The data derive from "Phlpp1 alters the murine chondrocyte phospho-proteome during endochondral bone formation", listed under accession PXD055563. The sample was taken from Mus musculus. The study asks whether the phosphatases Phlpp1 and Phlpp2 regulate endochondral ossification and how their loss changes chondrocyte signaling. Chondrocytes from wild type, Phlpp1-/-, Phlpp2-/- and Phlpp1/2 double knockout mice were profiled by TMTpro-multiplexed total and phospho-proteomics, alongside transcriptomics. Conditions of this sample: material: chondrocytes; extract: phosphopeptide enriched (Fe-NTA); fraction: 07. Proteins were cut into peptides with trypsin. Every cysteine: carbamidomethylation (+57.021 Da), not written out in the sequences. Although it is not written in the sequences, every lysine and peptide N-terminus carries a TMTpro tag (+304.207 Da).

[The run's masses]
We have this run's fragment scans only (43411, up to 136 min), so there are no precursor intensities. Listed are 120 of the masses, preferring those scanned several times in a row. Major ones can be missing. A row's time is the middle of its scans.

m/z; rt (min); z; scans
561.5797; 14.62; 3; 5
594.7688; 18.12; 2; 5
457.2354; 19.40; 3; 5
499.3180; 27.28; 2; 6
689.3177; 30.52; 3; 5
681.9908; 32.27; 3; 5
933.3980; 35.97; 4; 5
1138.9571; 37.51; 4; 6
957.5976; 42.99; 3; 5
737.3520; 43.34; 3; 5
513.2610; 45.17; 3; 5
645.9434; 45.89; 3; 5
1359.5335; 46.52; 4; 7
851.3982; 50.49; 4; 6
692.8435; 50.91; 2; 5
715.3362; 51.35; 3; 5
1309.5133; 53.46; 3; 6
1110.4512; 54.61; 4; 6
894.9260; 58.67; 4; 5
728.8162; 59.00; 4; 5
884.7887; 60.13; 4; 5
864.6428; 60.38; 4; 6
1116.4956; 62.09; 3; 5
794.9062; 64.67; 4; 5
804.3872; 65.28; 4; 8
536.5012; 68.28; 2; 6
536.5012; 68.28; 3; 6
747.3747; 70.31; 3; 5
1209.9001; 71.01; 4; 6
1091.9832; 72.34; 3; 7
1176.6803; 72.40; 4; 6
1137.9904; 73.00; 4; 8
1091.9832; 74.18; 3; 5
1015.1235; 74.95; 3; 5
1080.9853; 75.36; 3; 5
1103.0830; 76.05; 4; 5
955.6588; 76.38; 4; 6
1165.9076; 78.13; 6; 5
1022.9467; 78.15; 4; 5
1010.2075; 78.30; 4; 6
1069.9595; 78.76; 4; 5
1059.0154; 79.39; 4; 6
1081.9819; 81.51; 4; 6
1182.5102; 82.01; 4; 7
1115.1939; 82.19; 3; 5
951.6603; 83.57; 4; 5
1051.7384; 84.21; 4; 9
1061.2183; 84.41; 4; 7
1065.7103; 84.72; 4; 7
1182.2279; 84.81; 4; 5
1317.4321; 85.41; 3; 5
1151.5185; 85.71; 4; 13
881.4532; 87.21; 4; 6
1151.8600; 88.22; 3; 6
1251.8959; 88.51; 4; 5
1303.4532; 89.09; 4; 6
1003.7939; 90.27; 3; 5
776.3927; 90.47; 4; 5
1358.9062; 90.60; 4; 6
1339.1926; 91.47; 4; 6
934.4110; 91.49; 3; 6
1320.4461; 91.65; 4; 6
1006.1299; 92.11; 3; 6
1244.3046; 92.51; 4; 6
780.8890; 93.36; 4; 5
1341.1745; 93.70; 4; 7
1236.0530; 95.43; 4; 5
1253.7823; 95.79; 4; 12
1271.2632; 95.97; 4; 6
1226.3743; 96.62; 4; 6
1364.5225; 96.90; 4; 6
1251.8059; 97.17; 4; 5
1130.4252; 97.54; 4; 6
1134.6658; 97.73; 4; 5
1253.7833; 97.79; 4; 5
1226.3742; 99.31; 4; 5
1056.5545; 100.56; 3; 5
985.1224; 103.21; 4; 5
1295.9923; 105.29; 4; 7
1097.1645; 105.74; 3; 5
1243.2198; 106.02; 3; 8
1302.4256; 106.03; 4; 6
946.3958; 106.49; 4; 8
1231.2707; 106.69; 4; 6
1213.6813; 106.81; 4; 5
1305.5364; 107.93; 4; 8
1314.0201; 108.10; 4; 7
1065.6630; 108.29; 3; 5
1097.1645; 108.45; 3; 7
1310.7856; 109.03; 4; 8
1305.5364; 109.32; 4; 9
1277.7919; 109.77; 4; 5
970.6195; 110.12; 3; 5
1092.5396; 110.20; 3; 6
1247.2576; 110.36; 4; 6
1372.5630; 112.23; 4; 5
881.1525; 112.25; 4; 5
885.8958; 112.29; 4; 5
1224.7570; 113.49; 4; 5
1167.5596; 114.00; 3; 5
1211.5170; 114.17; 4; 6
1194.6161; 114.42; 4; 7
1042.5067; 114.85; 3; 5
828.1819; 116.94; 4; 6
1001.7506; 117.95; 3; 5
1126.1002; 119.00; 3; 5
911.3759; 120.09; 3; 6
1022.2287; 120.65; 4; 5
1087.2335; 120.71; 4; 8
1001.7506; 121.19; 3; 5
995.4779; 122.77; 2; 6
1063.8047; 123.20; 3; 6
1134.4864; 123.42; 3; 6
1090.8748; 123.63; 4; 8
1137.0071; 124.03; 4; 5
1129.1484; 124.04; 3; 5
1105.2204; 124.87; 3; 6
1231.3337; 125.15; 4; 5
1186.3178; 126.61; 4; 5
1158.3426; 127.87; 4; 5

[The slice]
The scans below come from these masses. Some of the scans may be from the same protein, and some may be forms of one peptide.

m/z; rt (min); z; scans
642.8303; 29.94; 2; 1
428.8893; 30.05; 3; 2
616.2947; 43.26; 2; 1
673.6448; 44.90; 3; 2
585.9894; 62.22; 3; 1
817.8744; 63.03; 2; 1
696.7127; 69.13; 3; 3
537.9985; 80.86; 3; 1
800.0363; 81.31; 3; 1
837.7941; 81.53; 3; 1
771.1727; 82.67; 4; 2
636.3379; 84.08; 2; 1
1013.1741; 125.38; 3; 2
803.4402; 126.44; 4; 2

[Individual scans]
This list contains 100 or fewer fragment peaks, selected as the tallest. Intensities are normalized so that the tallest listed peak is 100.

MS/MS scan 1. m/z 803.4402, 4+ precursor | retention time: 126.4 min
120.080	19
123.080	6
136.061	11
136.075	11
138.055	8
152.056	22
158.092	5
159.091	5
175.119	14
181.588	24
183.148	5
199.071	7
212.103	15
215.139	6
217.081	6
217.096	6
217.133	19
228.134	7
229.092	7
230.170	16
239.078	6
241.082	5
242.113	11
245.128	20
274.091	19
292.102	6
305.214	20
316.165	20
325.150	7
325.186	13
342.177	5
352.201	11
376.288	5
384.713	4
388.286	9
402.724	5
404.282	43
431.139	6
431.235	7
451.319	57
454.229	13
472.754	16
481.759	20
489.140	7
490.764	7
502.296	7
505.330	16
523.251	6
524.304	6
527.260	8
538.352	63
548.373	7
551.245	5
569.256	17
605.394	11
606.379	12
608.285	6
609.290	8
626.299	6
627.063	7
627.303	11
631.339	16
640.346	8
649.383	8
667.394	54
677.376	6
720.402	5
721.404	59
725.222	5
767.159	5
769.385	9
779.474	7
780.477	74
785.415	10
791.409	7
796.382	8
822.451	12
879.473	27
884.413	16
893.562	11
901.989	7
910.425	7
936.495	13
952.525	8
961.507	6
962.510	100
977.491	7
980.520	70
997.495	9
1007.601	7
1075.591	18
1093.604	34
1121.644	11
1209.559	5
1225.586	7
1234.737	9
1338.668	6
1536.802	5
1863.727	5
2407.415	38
Peak assignments: 451.319 (y1); 538.352 (y2); 667.394 (y3); 780.477 (y4); 893.562 (y5); 1007.601 (y6); 1121.644 (y7); 1234.737 (y8); 901.989 (y13²⁺); 404.282 (b1); 505.330 (b2); 606.379 (b3); 721.404 (b4); 822.451 (b5); 879.473 (b6); 980.520 (b7); 1093.604 (b8); 649.383 (y3-H2O); 962.510 (b7-H2O); 1075.591 (b8-H2O); 376.288 (a1); 952.525 (a7); 199.071 (int(TD-H2O)); 212.103 (int(PN)); 215.139 (int(TI)); 217.081 (int(TD)); 217.133 (int(PF-CO)); 228.134 (int(NL)); 229.092 (int(NN)); 245.128 (int(PF)); 316.165 (int(PFA)); 325.186 (int(PNL)); 342.177 (int(INN)); 454.229 (int(PNLE)); 527.260 (int(PFAPN)); 569.256 (int(PNLED)); 640.346 (int(PFAPNL)); 120.080 (imm F); 305.214 (intact tag)
Peptide: VTTDTGTIPFAPNLEDINNILESK
Conf.: 0.99
Other contenders: none in contention

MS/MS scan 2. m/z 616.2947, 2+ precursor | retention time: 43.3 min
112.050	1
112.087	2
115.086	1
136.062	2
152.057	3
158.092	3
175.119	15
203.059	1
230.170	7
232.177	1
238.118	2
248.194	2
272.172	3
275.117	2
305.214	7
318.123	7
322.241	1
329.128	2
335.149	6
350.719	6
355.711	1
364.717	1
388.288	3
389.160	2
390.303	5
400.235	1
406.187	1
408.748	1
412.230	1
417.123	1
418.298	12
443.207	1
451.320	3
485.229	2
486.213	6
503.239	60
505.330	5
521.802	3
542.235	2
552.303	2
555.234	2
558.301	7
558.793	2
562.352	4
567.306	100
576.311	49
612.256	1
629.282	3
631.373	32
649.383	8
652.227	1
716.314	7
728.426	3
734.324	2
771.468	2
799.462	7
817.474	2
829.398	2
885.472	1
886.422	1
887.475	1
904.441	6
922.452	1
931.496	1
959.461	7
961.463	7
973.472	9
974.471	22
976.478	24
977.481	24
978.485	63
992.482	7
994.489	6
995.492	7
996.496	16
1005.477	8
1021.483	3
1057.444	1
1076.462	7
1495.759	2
Peak assignments: 175.119 (y1); 335.149 (y2); 406.187 (y3); 503.239 (y4); 418.298 (b1); 505.330 (b2); 562.352 (b3); 158.092 (y1-NH3); 318.123 (y2-NH3); 389.160 (y3-NH3); 485.229 (y4-H2O); 486.213 (y4-NH3); 652.227 (y5-H2O); 629.282 (y6-H3PO4); 716.314 (y7-H3PO4); 631.373 (b4-H3PO4); 728.426 (b5-H3PO4); 799.462 (b6-H3PO4); 390.303 (a1); 567.306 (precursor-H3PO4²⁺); 329.128 (int(PAC)); 112.087 (imm R-NH3); 305.214 (intact tag)
Peptide: LSGS[Phospho]PACR
Conf.: 0.99
Other contenders: none in contention

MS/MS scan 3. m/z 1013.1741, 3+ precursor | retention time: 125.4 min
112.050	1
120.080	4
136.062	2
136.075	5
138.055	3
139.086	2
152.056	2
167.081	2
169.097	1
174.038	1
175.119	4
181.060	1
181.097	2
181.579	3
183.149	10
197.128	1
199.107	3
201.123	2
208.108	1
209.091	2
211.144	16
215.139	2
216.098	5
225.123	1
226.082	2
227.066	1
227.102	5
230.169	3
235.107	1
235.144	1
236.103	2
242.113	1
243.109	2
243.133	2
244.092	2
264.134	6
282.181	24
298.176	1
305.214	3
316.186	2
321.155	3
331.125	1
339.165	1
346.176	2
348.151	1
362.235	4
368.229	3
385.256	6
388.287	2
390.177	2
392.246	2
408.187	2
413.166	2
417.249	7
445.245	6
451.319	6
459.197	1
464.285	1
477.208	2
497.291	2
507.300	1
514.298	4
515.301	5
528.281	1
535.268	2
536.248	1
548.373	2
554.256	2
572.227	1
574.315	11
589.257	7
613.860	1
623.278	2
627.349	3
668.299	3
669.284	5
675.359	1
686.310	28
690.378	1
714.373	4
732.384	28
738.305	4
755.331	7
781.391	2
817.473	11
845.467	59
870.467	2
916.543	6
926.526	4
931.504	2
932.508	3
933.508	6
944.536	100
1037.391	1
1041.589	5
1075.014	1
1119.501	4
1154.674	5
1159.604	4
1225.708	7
Peak assignments: 348.151 (y3); 589.257 (y6); 686.310 (y7); 1037.391 (y10); 362.235 (b1); 574.315 (b3); 675.359 (b4); 732.384 (b5); 845.467 (b6); 944.536 (b7); 1041.589 (b8); 1154.674 (b9); 1225.708 (b10); 243.109 (y2-H2O); 244.092 (y2-NH3); 331.125 (y3-NH3); 572.227 (y6-NH3); 668.299 (y7-H2O); 669.284 (y7-NH3); 755.331 (y8-H3PO4); 714.373 (b5-H2O); 926.526 (b7-H2O); 817.473 (a6); 916.543 (a7); 181.097 (int(TP-H2O)); 183.149 (int(PL-CO)); 197.128 (int(VP)); 199.107 (int(TP)); 201.123 (int(VT)); 211.144 (int(PL)); 215.139 (int(TL)); 216.098 (int(SQ)); 235.107 (int(AY)); 242.113 (int(PGS)); 282.181 (int(PLA)); 298.176 (int(TLT-H2O)); 316.186 (int(TLT)); 339.165 (int(PPGS)); 445.245 (int(PLAY)); 554.256 (int(PPGSSQ)); 136.075 (imm Y); 305.214 (intact tag)
Peptide: GPDTGLVPLAYVTLTPTPSS[Phospho]PPGSSQN
Conf.: 0.90
Other contenders: none in contention

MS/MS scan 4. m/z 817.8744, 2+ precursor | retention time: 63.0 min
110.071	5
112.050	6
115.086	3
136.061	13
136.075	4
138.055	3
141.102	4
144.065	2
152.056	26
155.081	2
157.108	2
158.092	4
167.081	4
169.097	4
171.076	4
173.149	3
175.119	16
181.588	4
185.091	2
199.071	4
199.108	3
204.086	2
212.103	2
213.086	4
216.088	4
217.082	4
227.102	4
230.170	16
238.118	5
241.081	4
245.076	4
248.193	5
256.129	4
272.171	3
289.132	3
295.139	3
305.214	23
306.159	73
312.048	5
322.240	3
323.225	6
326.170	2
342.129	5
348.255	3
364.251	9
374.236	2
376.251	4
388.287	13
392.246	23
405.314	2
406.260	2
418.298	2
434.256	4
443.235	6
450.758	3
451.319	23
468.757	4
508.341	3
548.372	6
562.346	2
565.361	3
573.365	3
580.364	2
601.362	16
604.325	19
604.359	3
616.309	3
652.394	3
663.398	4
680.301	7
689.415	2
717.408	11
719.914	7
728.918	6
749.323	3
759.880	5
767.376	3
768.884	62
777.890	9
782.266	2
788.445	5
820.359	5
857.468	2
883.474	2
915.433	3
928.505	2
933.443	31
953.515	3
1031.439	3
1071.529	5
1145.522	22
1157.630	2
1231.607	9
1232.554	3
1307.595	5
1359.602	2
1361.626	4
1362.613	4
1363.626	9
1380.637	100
Peak assignments: 175.119 (y1); 306.159 (y2); 680.301 (y6); 392.246 (b1); 604.325 (b3); 717.408 (b4); 788.445 (b5); 157.108 (y1-H2O); 158.092 (y1-NH3); 289.132 (y2-NH3); 749.323 (y7-H3PO4); 820.359 (y8-H3PO4); 933.443 (y9-H3PO4); 1145.522 (y11-H3PO4); 857.468 (b6-H3PO4); 928.505 (b7-H3PO4); 1231.607 (b10-H3PO4); 364.251 (a1); 689.415 (a4); 768.884 (precursor-H3PO4²⁺); 326.170 (int(PDI)); 305.214 (intact tag)
Peptide: SPDIAS[Phospho]ASTDMR
Conf.: 0.98
Other contenders: none in contention

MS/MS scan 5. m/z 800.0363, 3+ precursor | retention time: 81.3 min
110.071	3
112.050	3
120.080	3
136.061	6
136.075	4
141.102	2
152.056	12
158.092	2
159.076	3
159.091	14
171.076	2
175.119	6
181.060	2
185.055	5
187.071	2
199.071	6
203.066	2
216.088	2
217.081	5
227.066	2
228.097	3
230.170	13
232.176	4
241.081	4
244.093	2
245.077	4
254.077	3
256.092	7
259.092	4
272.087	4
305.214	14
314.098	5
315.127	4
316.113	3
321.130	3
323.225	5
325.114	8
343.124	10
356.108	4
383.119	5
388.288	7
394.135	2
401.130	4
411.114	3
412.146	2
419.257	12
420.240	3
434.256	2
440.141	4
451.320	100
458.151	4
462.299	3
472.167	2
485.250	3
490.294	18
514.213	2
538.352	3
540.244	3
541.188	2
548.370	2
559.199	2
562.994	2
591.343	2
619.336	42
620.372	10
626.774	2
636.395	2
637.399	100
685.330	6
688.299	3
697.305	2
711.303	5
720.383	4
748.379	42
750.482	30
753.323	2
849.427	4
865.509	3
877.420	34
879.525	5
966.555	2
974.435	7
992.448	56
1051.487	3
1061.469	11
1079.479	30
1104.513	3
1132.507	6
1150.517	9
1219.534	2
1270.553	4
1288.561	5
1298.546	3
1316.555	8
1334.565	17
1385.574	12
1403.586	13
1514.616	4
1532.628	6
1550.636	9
Peak assignments: 451.320 (y1); 637.399 (y2); 750.482 (y3); 879.525 (y4); 966.555 (y5); 419.257 (b1); 490.294 (b2); 619.336 (b3); 748.379 (b4); 877.420 (b5); 992.448 (b6); 1079.479 (b7); 1150.517 (b8); 620.372 (y2-NH3); 974.435 (b6-H2O); 1061.469 (b7-H2O); 1132.507 (b8-H2O); 1219.534 (b9-H3PO4); 1334.565 (b10-H3PO4); 1550.636 (b12-H3PO4); 462.299 (a2); 591.343 (a3); 720.383 (a4); 849.427 (a5); 1051.487 (a7); 159.076 (int(SA)); 185.055 (int(DS-H2O)); 199.071 (int(SE-H2O)); 203.066 (int(DS)); 217.081 (int(SE)); 227.066 (int(ED-H2O)); 241.081 (int(EE-H2O)); 245.077 (int(ED)); 259.092 (int(EE)); 159.091 (imm W); 305.214 (intact tag)
Peptide: NAEEEDSAS[Phospho]DSELWK
Conf.: 0.98
Other contenders: none in contention

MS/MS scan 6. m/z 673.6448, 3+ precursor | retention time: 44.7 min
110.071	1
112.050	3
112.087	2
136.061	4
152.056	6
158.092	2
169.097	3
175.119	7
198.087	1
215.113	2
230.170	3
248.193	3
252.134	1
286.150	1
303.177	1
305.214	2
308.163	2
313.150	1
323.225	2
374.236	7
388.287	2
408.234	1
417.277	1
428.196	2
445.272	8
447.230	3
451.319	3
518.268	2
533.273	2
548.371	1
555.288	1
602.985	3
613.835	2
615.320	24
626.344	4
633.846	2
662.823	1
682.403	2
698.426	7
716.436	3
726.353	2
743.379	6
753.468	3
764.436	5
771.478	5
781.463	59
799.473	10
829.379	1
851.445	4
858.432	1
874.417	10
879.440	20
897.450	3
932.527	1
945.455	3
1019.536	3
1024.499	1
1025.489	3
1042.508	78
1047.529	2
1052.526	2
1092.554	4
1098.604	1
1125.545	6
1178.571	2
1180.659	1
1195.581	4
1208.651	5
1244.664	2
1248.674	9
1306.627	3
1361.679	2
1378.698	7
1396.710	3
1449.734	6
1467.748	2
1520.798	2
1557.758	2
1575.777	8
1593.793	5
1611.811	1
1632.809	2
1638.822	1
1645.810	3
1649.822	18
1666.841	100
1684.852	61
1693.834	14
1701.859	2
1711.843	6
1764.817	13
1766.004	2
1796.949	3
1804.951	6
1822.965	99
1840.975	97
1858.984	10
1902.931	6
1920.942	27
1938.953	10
Peak assignments: 175.119 (y1); 303.177 (y3); 447.230 (y5); 518.268 (y6); 615.320 (y7); 308.163 (y7²⁺); 743.379 (y8); 874.417 (y9); 945.455 (y10); 1042.508 (y11); 158.092 (y1-NH3); 215.113 (y2-NH3); 286.150 (y3-NH3); 726.353 (y8-NH3); 1024.499 (y11-H2O); 1025.489 (y11-NH3); 1125.545 (y12-H3PO4); 1378.698 (y14-H3PO4); 1449.734 (y15-H3PO4); 445.272 (b2-H3PO4); 698.426 (b4-H3PO4); 879.440 (b5-H3PO4); 1047.529 (b7-H3PO4); 1178.571 (b8-H3PO4); 1306.627 (b9-H3PO4); 313.150 (int(PAGS)); 428.196 (int(PAMQ)); 112.087 (imm R-NH3); 305.214 (intact tag)
Peptide: S[Phospho]APRT[Phospho]PAMQPAGSAGR
Conf.: 0.99
Other contenders: none in contention

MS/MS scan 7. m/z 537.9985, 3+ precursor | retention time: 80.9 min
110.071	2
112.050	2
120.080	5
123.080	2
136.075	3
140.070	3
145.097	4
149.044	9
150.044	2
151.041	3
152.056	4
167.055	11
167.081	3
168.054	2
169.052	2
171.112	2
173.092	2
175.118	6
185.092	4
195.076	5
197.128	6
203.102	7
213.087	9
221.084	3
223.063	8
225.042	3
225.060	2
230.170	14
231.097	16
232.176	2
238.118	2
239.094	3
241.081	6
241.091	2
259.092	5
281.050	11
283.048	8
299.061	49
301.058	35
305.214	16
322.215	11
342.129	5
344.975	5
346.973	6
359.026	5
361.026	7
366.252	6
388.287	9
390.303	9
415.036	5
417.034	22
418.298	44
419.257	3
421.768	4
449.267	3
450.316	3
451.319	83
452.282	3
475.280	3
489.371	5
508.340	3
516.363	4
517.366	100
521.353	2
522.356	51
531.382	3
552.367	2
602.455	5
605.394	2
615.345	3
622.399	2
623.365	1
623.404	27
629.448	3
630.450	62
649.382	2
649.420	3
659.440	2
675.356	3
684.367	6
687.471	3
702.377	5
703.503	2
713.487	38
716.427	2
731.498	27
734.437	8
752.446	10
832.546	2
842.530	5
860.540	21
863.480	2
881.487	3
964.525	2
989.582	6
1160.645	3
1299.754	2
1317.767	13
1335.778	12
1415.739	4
Peak assignments: 451.319 (y1); 522.356 (y2); 623.404 (y3); 752.446 (y4); 881.487 (y5); 418.298 (b1); 517.366 (b2); 630.450 (b3); 731.498 (b4); 860.540 (b5); 989.582 (b6); 605.394 (y3-H2O); 734.437 (y4-H2O); 863.480 (y5-H2O); 964.525 (y6-H2O); 713.487 (b4-H2O); 842.530 (b5-H2O); 390.303 (a1); 489.371 (a2); 602.455 (a3); 703.503 (a4); 832.546 (a5); 145.097 (int(TA-CO)); 173.092 (int(TA)); 203.102 (int(TE-CO)); 213.087 (int(TE-H2O)); 231.097 (int(TE)); 241.081 (int(EE-H2O)); 259.092 (int(EE)); 305.214 (intact tag)
Peptide: LVITEETAK
Conf.: 0.99
Other contenders: none in contention

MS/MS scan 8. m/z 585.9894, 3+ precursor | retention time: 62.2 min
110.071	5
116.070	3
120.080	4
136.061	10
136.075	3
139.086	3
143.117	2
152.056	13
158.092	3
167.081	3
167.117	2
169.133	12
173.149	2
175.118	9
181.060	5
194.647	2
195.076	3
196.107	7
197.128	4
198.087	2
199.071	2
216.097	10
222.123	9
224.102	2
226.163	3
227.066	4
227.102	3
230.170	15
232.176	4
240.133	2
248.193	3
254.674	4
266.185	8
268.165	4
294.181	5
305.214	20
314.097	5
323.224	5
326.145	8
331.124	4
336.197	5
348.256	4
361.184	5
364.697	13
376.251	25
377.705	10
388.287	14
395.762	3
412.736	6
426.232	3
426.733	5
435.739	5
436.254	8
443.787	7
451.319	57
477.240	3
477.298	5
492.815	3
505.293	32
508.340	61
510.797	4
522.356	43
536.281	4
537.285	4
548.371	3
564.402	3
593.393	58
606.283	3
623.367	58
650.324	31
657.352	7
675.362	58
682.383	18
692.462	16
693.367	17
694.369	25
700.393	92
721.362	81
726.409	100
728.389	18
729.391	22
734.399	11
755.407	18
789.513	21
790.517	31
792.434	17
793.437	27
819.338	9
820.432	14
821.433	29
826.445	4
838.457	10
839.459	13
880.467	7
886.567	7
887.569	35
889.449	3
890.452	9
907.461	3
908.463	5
Peak assignments: 451.319 (y1); 226.163 (y1²⁺); 522.356 (y2); 593.393 (y3); 692.462 (y4); 789.513 (y5); 886.567 (y6); 443.787 (y6²⁺); 376.251 (b1); 505.293 (b2); 675.362 (b4-H3PO4); 348.256 (a1); 477.298 (a2); 268.165 (int(PVA)); 294.181 (int(PPV)); 436.254 (int(PPVAA)); 305.214 (intact tag)
Peptide: AETS[Phospho]PPPVAAK
Conf.: 0.80
Other contenders: AET[Phospho]SPPPVAAK - 0.15
Same sequence; the site is what is uncertain.

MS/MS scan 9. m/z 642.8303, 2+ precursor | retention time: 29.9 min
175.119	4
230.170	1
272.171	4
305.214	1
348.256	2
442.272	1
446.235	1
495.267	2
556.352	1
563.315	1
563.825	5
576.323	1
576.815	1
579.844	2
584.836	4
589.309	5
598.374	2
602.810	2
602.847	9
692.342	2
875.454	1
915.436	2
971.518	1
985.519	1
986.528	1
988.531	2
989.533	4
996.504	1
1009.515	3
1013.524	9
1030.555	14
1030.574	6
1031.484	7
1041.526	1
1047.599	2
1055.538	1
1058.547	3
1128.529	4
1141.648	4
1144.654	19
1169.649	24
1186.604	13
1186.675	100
Peak assignments: 175.119 (y1); 442.272 (b1); 598.374 (b2); 589.309 (y5-H3PO4); 305.214 (intact tag)
Peptide: HRPS[Phospho]FTR
Conf.: 0.55
Other contenders: HRPSFT[Phospho]R - 0.35
Same sequence; the site is what is uncertain.

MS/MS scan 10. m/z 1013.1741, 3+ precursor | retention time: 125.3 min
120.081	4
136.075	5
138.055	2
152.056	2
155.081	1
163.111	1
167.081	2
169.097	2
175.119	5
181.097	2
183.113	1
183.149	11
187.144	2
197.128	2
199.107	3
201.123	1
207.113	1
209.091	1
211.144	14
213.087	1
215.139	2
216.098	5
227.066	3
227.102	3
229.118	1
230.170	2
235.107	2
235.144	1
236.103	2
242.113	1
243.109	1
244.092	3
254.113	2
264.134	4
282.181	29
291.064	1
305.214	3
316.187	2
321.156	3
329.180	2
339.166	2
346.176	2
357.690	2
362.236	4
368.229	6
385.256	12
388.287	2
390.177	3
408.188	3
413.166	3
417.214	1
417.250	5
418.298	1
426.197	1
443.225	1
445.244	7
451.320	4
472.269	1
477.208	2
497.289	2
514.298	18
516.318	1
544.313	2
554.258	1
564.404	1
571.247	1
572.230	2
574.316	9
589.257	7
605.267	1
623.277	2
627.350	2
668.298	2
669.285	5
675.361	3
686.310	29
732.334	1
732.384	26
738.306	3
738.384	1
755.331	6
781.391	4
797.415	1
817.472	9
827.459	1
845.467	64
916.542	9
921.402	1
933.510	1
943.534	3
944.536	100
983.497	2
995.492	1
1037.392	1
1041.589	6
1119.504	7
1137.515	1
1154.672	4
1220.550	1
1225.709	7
The same precursor as scan 3 and at about the same time. Recurring here: that scan's b6, b7, b8, b9, b10, y6, y7 and y10.
Peak assignments: 589.257 (y6); 686.310 (y7); 1037.392 (y10); 362.236 (b1); 574.316 (b3); 675.361 (b4); 732.384 (b5); 845.467 (b6); 944.536 (b7); 1041.589 (b8); 1154.672 (b9); 1225.709 (b10); 243.109 (y2-H2O); 244.092 (y2-NH3); 571.247 (y6-H2O); 572.230 (y6-NH3); 668.298 (y7-H2O); 669.285 (y7-NH3); 755.331 (y8-H3PO4); 1137.515 (y12-H3PO4); 827.459 (b6-H2O); 817.472 (a6); 916.542 (a7); 155.081 (int(PG)); 181.097 (int(TP-H2O)); 183.113 (int(VT-H2O)); 183.149 (int(PL-CO)); 187.144 (int(TL-CO)); 197.128 (int(VP)); 199.107 (int(TP)); 201.123 (int(VT)); 207.113 (int(AY-CO)); 211.144 (int(PL)); 213.087 (int(PD)); 215.139 (int(TL)); 216.098 (int(SQ)); 235.107 (int(AY)); 242.113 (int(PGS)); 282.181 (int(PLA)); 316.187 (int(TLT)); 339.166 (int(PPGS)); 426.197 (int(PPGSS)); 445.244 (int(PLAY)); 544.313 (int(PLAYV)); 554.258 (int(PPGSSQ)); 136.075 (imm Y); 305.214 (intact tag)
Peptide: GPDTGLVPLAYVTLTPTPSS[Phospho]PPGSSQN
Conf.: 0.90
Other contenders: GPDTGLVPLAYVTLTPTPS[Phospho]SPPGSSQN - 0.05
Same sequence; the site is what is uncertain.

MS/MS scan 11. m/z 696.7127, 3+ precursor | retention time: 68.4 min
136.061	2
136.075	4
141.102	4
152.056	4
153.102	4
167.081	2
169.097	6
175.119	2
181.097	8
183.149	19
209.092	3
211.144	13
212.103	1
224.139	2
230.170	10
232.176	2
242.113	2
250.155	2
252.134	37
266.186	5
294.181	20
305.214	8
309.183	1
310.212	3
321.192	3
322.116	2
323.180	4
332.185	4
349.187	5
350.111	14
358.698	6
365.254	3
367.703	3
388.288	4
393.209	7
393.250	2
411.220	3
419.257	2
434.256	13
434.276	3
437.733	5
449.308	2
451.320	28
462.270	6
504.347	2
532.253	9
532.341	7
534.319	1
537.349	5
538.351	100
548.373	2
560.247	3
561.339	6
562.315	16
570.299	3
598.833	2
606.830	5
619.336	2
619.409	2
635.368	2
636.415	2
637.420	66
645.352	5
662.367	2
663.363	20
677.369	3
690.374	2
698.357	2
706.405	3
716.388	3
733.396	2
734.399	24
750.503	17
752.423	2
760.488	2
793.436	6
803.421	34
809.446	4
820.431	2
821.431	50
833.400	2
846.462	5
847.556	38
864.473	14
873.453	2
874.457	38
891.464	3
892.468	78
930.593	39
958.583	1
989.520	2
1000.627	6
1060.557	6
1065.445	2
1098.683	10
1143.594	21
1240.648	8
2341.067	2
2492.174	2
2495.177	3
Peak assignments: 451.320 (y1); 538.351 (y2); 637.420 (y3); 750.503 (y4); 847.556 (y5); 598.833 (y8²⁺); 434.256 (b1); 562.315 (b2); 663.363 (b3); 734.399 (b4); 821.431 (b5); 892.468 (b6); 989.520 (b7); 1060.557 (b8); 619.409 (y3-H2O); 930.593 (y6-H3PO4); 1098.683 (y8-H3PO4); 645.352 (b3-H2O); 716.388 (b4-H2O); 803.421 (b5-H2O); 874.457 (b6-H2O); 1143.594 (b9-H3PO4); 1240.648 (b10-H3PO4); 534.319 (a2); 635.368 (a3); 706.405 (a4); 793.436 (a5); 864.473 (a6); 141.102 (int(AP-CO)); 169.097 (int(AP)); 183.149 (int(PL-CO)); 211.144 (int(PL)); 310.212 (int(PLV)); 350.111 (int(PAT[Phospho])); 560.247 (int(PAT[Phospho]PL)); 305.214 (intact tag)
Peptide: EQTASAPAT[Phospho]PLVSK
Conf.: 0.99
Other contenders: none in contention

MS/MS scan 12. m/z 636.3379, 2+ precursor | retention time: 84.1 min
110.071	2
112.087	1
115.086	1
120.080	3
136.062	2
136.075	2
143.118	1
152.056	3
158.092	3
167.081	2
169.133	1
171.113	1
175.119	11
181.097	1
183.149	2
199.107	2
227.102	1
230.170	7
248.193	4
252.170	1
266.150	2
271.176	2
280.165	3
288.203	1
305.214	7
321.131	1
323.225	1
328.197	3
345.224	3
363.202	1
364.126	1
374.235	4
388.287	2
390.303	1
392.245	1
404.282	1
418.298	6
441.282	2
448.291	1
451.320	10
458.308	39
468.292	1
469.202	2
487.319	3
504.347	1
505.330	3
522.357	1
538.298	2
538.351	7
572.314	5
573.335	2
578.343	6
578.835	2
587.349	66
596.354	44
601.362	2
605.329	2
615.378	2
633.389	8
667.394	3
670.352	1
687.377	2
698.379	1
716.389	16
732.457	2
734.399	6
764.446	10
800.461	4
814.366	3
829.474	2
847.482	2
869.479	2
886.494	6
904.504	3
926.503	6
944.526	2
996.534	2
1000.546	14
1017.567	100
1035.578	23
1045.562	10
Peak assignments: 175.119 (y1); 288.203 (y2); 345.224 (y3); 458.308 (y4); 573.335 (y5); 687.377 (y6); 800.461 (y7); 814.366 (b4); 158.092 (y1-NH3); 271.176 (y2-NH3); 328.197 (y3-NH3); 441.282 (y4-NH3); 670.352 (y6-NH3); 487.319 (b2-H3PO4); 601.362 (b3-H3PO4); 716.389 (b4-H3PO4); 829.474 (b5-H3PO4); 886.494 (b6-H3PO4); 587.349 (precursor-H3PO4²⁺); 112.087 (imm R-NH3); 305.214 (intact tag)
Peptide: S[Phospho]LNDLGLR
Conf.: 0.99
Other contenders: none in contention

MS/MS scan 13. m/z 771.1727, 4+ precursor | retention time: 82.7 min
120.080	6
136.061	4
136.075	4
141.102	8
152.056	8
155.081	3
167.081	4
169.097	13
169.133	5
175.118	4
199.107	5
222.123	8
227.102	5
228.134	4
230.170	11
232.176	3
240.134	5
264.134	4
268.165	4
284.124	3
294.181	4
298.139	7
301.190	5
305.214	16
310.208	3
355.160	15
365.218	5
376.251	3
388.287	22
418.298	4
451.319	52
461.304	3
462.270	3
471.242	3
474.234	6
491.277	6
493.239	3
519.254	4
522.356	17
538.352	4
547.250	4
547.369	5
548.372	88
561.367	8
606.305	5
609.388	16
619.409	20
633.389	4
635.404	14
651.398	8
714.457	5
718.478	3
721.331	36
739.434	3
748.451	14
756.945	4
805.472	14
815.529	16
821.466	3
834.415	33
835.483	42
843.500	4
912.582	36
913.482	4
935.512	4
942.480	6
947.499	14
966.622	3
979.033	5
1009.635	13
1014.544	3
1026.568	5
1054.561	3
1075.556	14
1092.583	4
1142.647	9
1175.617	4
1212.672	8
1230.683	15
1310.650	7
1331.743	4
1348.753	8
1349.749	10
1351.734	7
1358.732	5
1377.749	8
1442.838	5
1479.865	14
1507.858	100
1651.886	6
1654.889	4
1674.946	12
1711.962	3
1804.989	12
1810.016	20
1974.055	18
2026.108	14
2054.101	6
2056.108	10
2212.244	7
Peak assignments: 451.319 (y1); 548.372 (y2); 619.409 (y3); 310.208 (y3²⁺); 718.478 (y4); 815.529 (y5); 912.582 (y6); 1009.635 (y7); 376.251 (b1); 491.277 (b2); 606.305 (b3); 721.331 (b4); 834.415 (b5); 947.499 (b6); 1075.556 (b7); 1507.858 (b8); 1804.989 (b11); 1479.865 (a8); 141.102 (int(PA-CO)); 169.097 (int(PA)); 268.165 (int(PVA)); 294.181 (int(PPV)); 298.139 (int(PAE)); 365.218 (int(PPVA)); 462.270 (int(PPPVA)); 561.367 (int(QK)); 305.214 (intact tag)
Peptide: ADDDIIQKPAETS[Phospho]PPPVAPK
Conf.: 0.90
Other contenders: ADDDIIQKPAET[Phospho]SPPPVAPK - 0.10
Same sequence; the site is what is uncertain.

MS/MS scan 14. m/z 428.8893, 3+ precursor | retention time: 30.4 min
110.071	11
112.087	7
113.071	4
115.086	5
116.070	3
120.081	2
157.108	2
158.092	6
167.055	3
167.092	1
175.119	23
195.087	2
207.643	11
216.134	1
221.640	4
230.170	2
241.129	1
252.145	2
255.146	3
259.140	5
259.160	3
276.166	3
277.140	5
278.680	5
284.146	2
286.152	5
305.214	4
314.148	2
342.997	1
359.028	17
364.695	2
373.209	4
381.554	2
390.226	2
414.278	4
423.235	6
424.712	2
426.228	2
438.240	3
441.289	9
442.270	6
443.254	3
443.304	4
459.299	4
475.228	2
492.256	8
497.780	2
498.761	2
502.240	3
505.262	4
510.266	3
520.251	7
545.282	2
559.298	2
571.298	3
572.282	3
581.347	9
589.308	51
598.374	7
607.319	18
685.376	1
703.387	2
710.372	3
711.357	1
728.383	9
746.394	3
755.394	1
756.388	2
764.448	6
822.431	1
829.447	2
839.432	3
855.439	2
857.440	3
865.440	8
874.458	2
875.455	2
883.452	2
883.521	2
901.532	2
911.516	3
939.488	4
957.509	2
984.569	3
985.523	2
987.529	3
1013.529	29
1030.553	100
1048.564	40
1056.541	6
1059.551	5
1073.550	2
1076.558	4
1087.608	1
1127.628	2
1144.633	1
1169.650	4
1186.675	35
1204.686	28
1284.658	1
Peak assignments: 175.119 (y1); 276.166 (y2); 423.235 (y3); 442.270 (b1); 221.640 (b1²⁺); 598.374 (b2); 157.108 (y1-H2O); 158.092 (y1-NH3); 259.140 (y2-NH3); 492.256 (y4-H3PO4); 589.308 (y5-H3PO4); 373.209 (y6-H3PO4²⁺); 581.347 (b2-NH3); 764.448 (b4-H3PO4); 911.516 (b5-H3PO4); 414.278 (a1); 1284.658 (precursor); 110.071 (imm H); 112.087 (imm R-NH3); 120.081 (imm F); 305.214 (intact tag)
Peptide: HRPS[Phospho]FTR
Conf.: 0.99
Other contenders: none in contention

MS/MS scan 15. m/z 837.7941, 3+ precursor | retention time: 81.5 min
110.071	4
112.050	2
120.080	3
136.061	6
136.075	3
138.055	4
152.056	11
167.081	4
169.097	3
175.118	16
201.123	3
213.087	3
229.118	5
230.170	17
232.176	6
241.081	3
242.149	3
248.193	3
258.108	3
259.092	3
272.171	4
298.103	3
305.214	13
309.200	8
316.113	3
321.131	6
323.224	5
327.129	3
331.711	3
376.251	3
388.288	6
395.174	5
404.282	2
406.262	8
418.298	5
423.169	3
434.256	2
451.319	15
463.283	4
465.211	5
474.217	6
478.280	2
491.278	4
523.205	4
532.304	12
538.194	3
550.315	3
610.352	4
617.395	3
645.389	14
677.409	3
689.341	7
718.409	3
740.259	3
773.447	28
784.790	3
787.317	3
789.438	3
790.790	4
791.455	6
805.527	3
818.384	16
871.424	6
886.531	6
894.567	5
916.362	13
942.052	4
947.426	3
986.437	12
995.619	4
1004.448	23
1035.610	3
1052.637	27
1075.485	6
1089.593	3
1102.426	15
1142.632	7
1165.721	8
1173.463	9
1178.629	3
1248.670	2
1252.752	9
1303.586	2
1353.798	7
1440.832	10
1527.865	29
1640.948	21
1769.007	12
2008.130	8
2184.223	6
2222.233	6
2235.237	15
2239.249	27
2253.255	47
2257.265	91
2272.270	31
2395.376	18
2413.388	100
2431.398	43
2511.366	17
Peak assignments: 175.118 (y1); 894.567 (y5); 995.619 (y6); 1052.637 (y7); 1165.721 (y8); 1252.752 (y9); 1353.798 (y10); 677.409 (y10²⁺); 1440.832 (y11); 1527.865 (y12); 1640.948 (y13); 1769.007 (y14); 406.262 (b1); 463.283 (b2); 871.424 (b5); 1035.610 (y7-NH3); 2008.130 (y17-H3PO4); 532.304 (b3-H3PO4); 645.389 (b4-H3PO4); 773.447 (b5-H3PO4); 886.531 (b6-H3PO4); 1248.670 (b10-H3PO4); 2511.366 (precursor); 305.214 (intact tag)
Peptide: TGS[Phospho]LQLSSTSIGTSSLKR
Conf.: 0.99
Other contenders: none in contention

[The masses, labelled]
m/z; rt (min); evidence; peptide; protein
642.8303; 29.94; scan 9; HRPS[Phospho]FTR (site uncertain); Cobll1
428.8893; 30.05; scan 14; HRPS[Phospho]FTR; Cobll1
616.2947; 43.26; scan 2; LSGS[Phospho]PACR; Cobll1
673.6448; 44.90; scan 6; S[Phospho]APRT[Phospho]PAMQPAGSAGR; a variant or close relative of Cobll1
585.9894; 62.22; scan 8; AETS[Phospho]PPPVAAK (site uncertain); Cobll1
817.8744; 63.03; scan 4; SPDIAS[Phospho]ASTDMR; Cobll1
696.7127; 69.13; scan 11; EQTASAPAT[Phospho]PLVSK; Cobll1
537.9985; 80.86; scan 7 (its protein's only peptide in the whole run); LVITEETAK; Farsb (rests on one peptide)
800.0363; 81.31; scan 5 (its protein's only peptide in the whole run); NAEEEDSAS[Phospho]DSELWK; Fra10ac1 (rests on one peptide)
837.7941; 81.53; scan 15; TGS[Phospho]LQLSSTSIGTSSLKR; Cobll1
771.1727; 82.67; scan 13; ADDDIIQKPAETS[Phospho]PPPVAPK (site uncertain); Cobll1
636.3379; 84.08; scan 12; S[Phospho]LNDLGLR; Cobll1
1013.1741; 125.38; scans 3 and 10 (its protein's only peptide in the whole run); GPDTGLVPLAYVTLTPTPSS[Phospho]PPGSSQN; Rusc2 (rests on one peptide)
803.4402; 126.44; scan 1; VTTDTGTIPFAPNLEDINNILESK; Cobll1

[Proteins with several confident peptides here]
- Scans 1, 2, 4, 6, 8, 9, 11, 12, 13, 14 and 15: 10 peptides of Cordon-bleu protein-like 1 (Cobll1, Q3UMF0) or of its close relatives.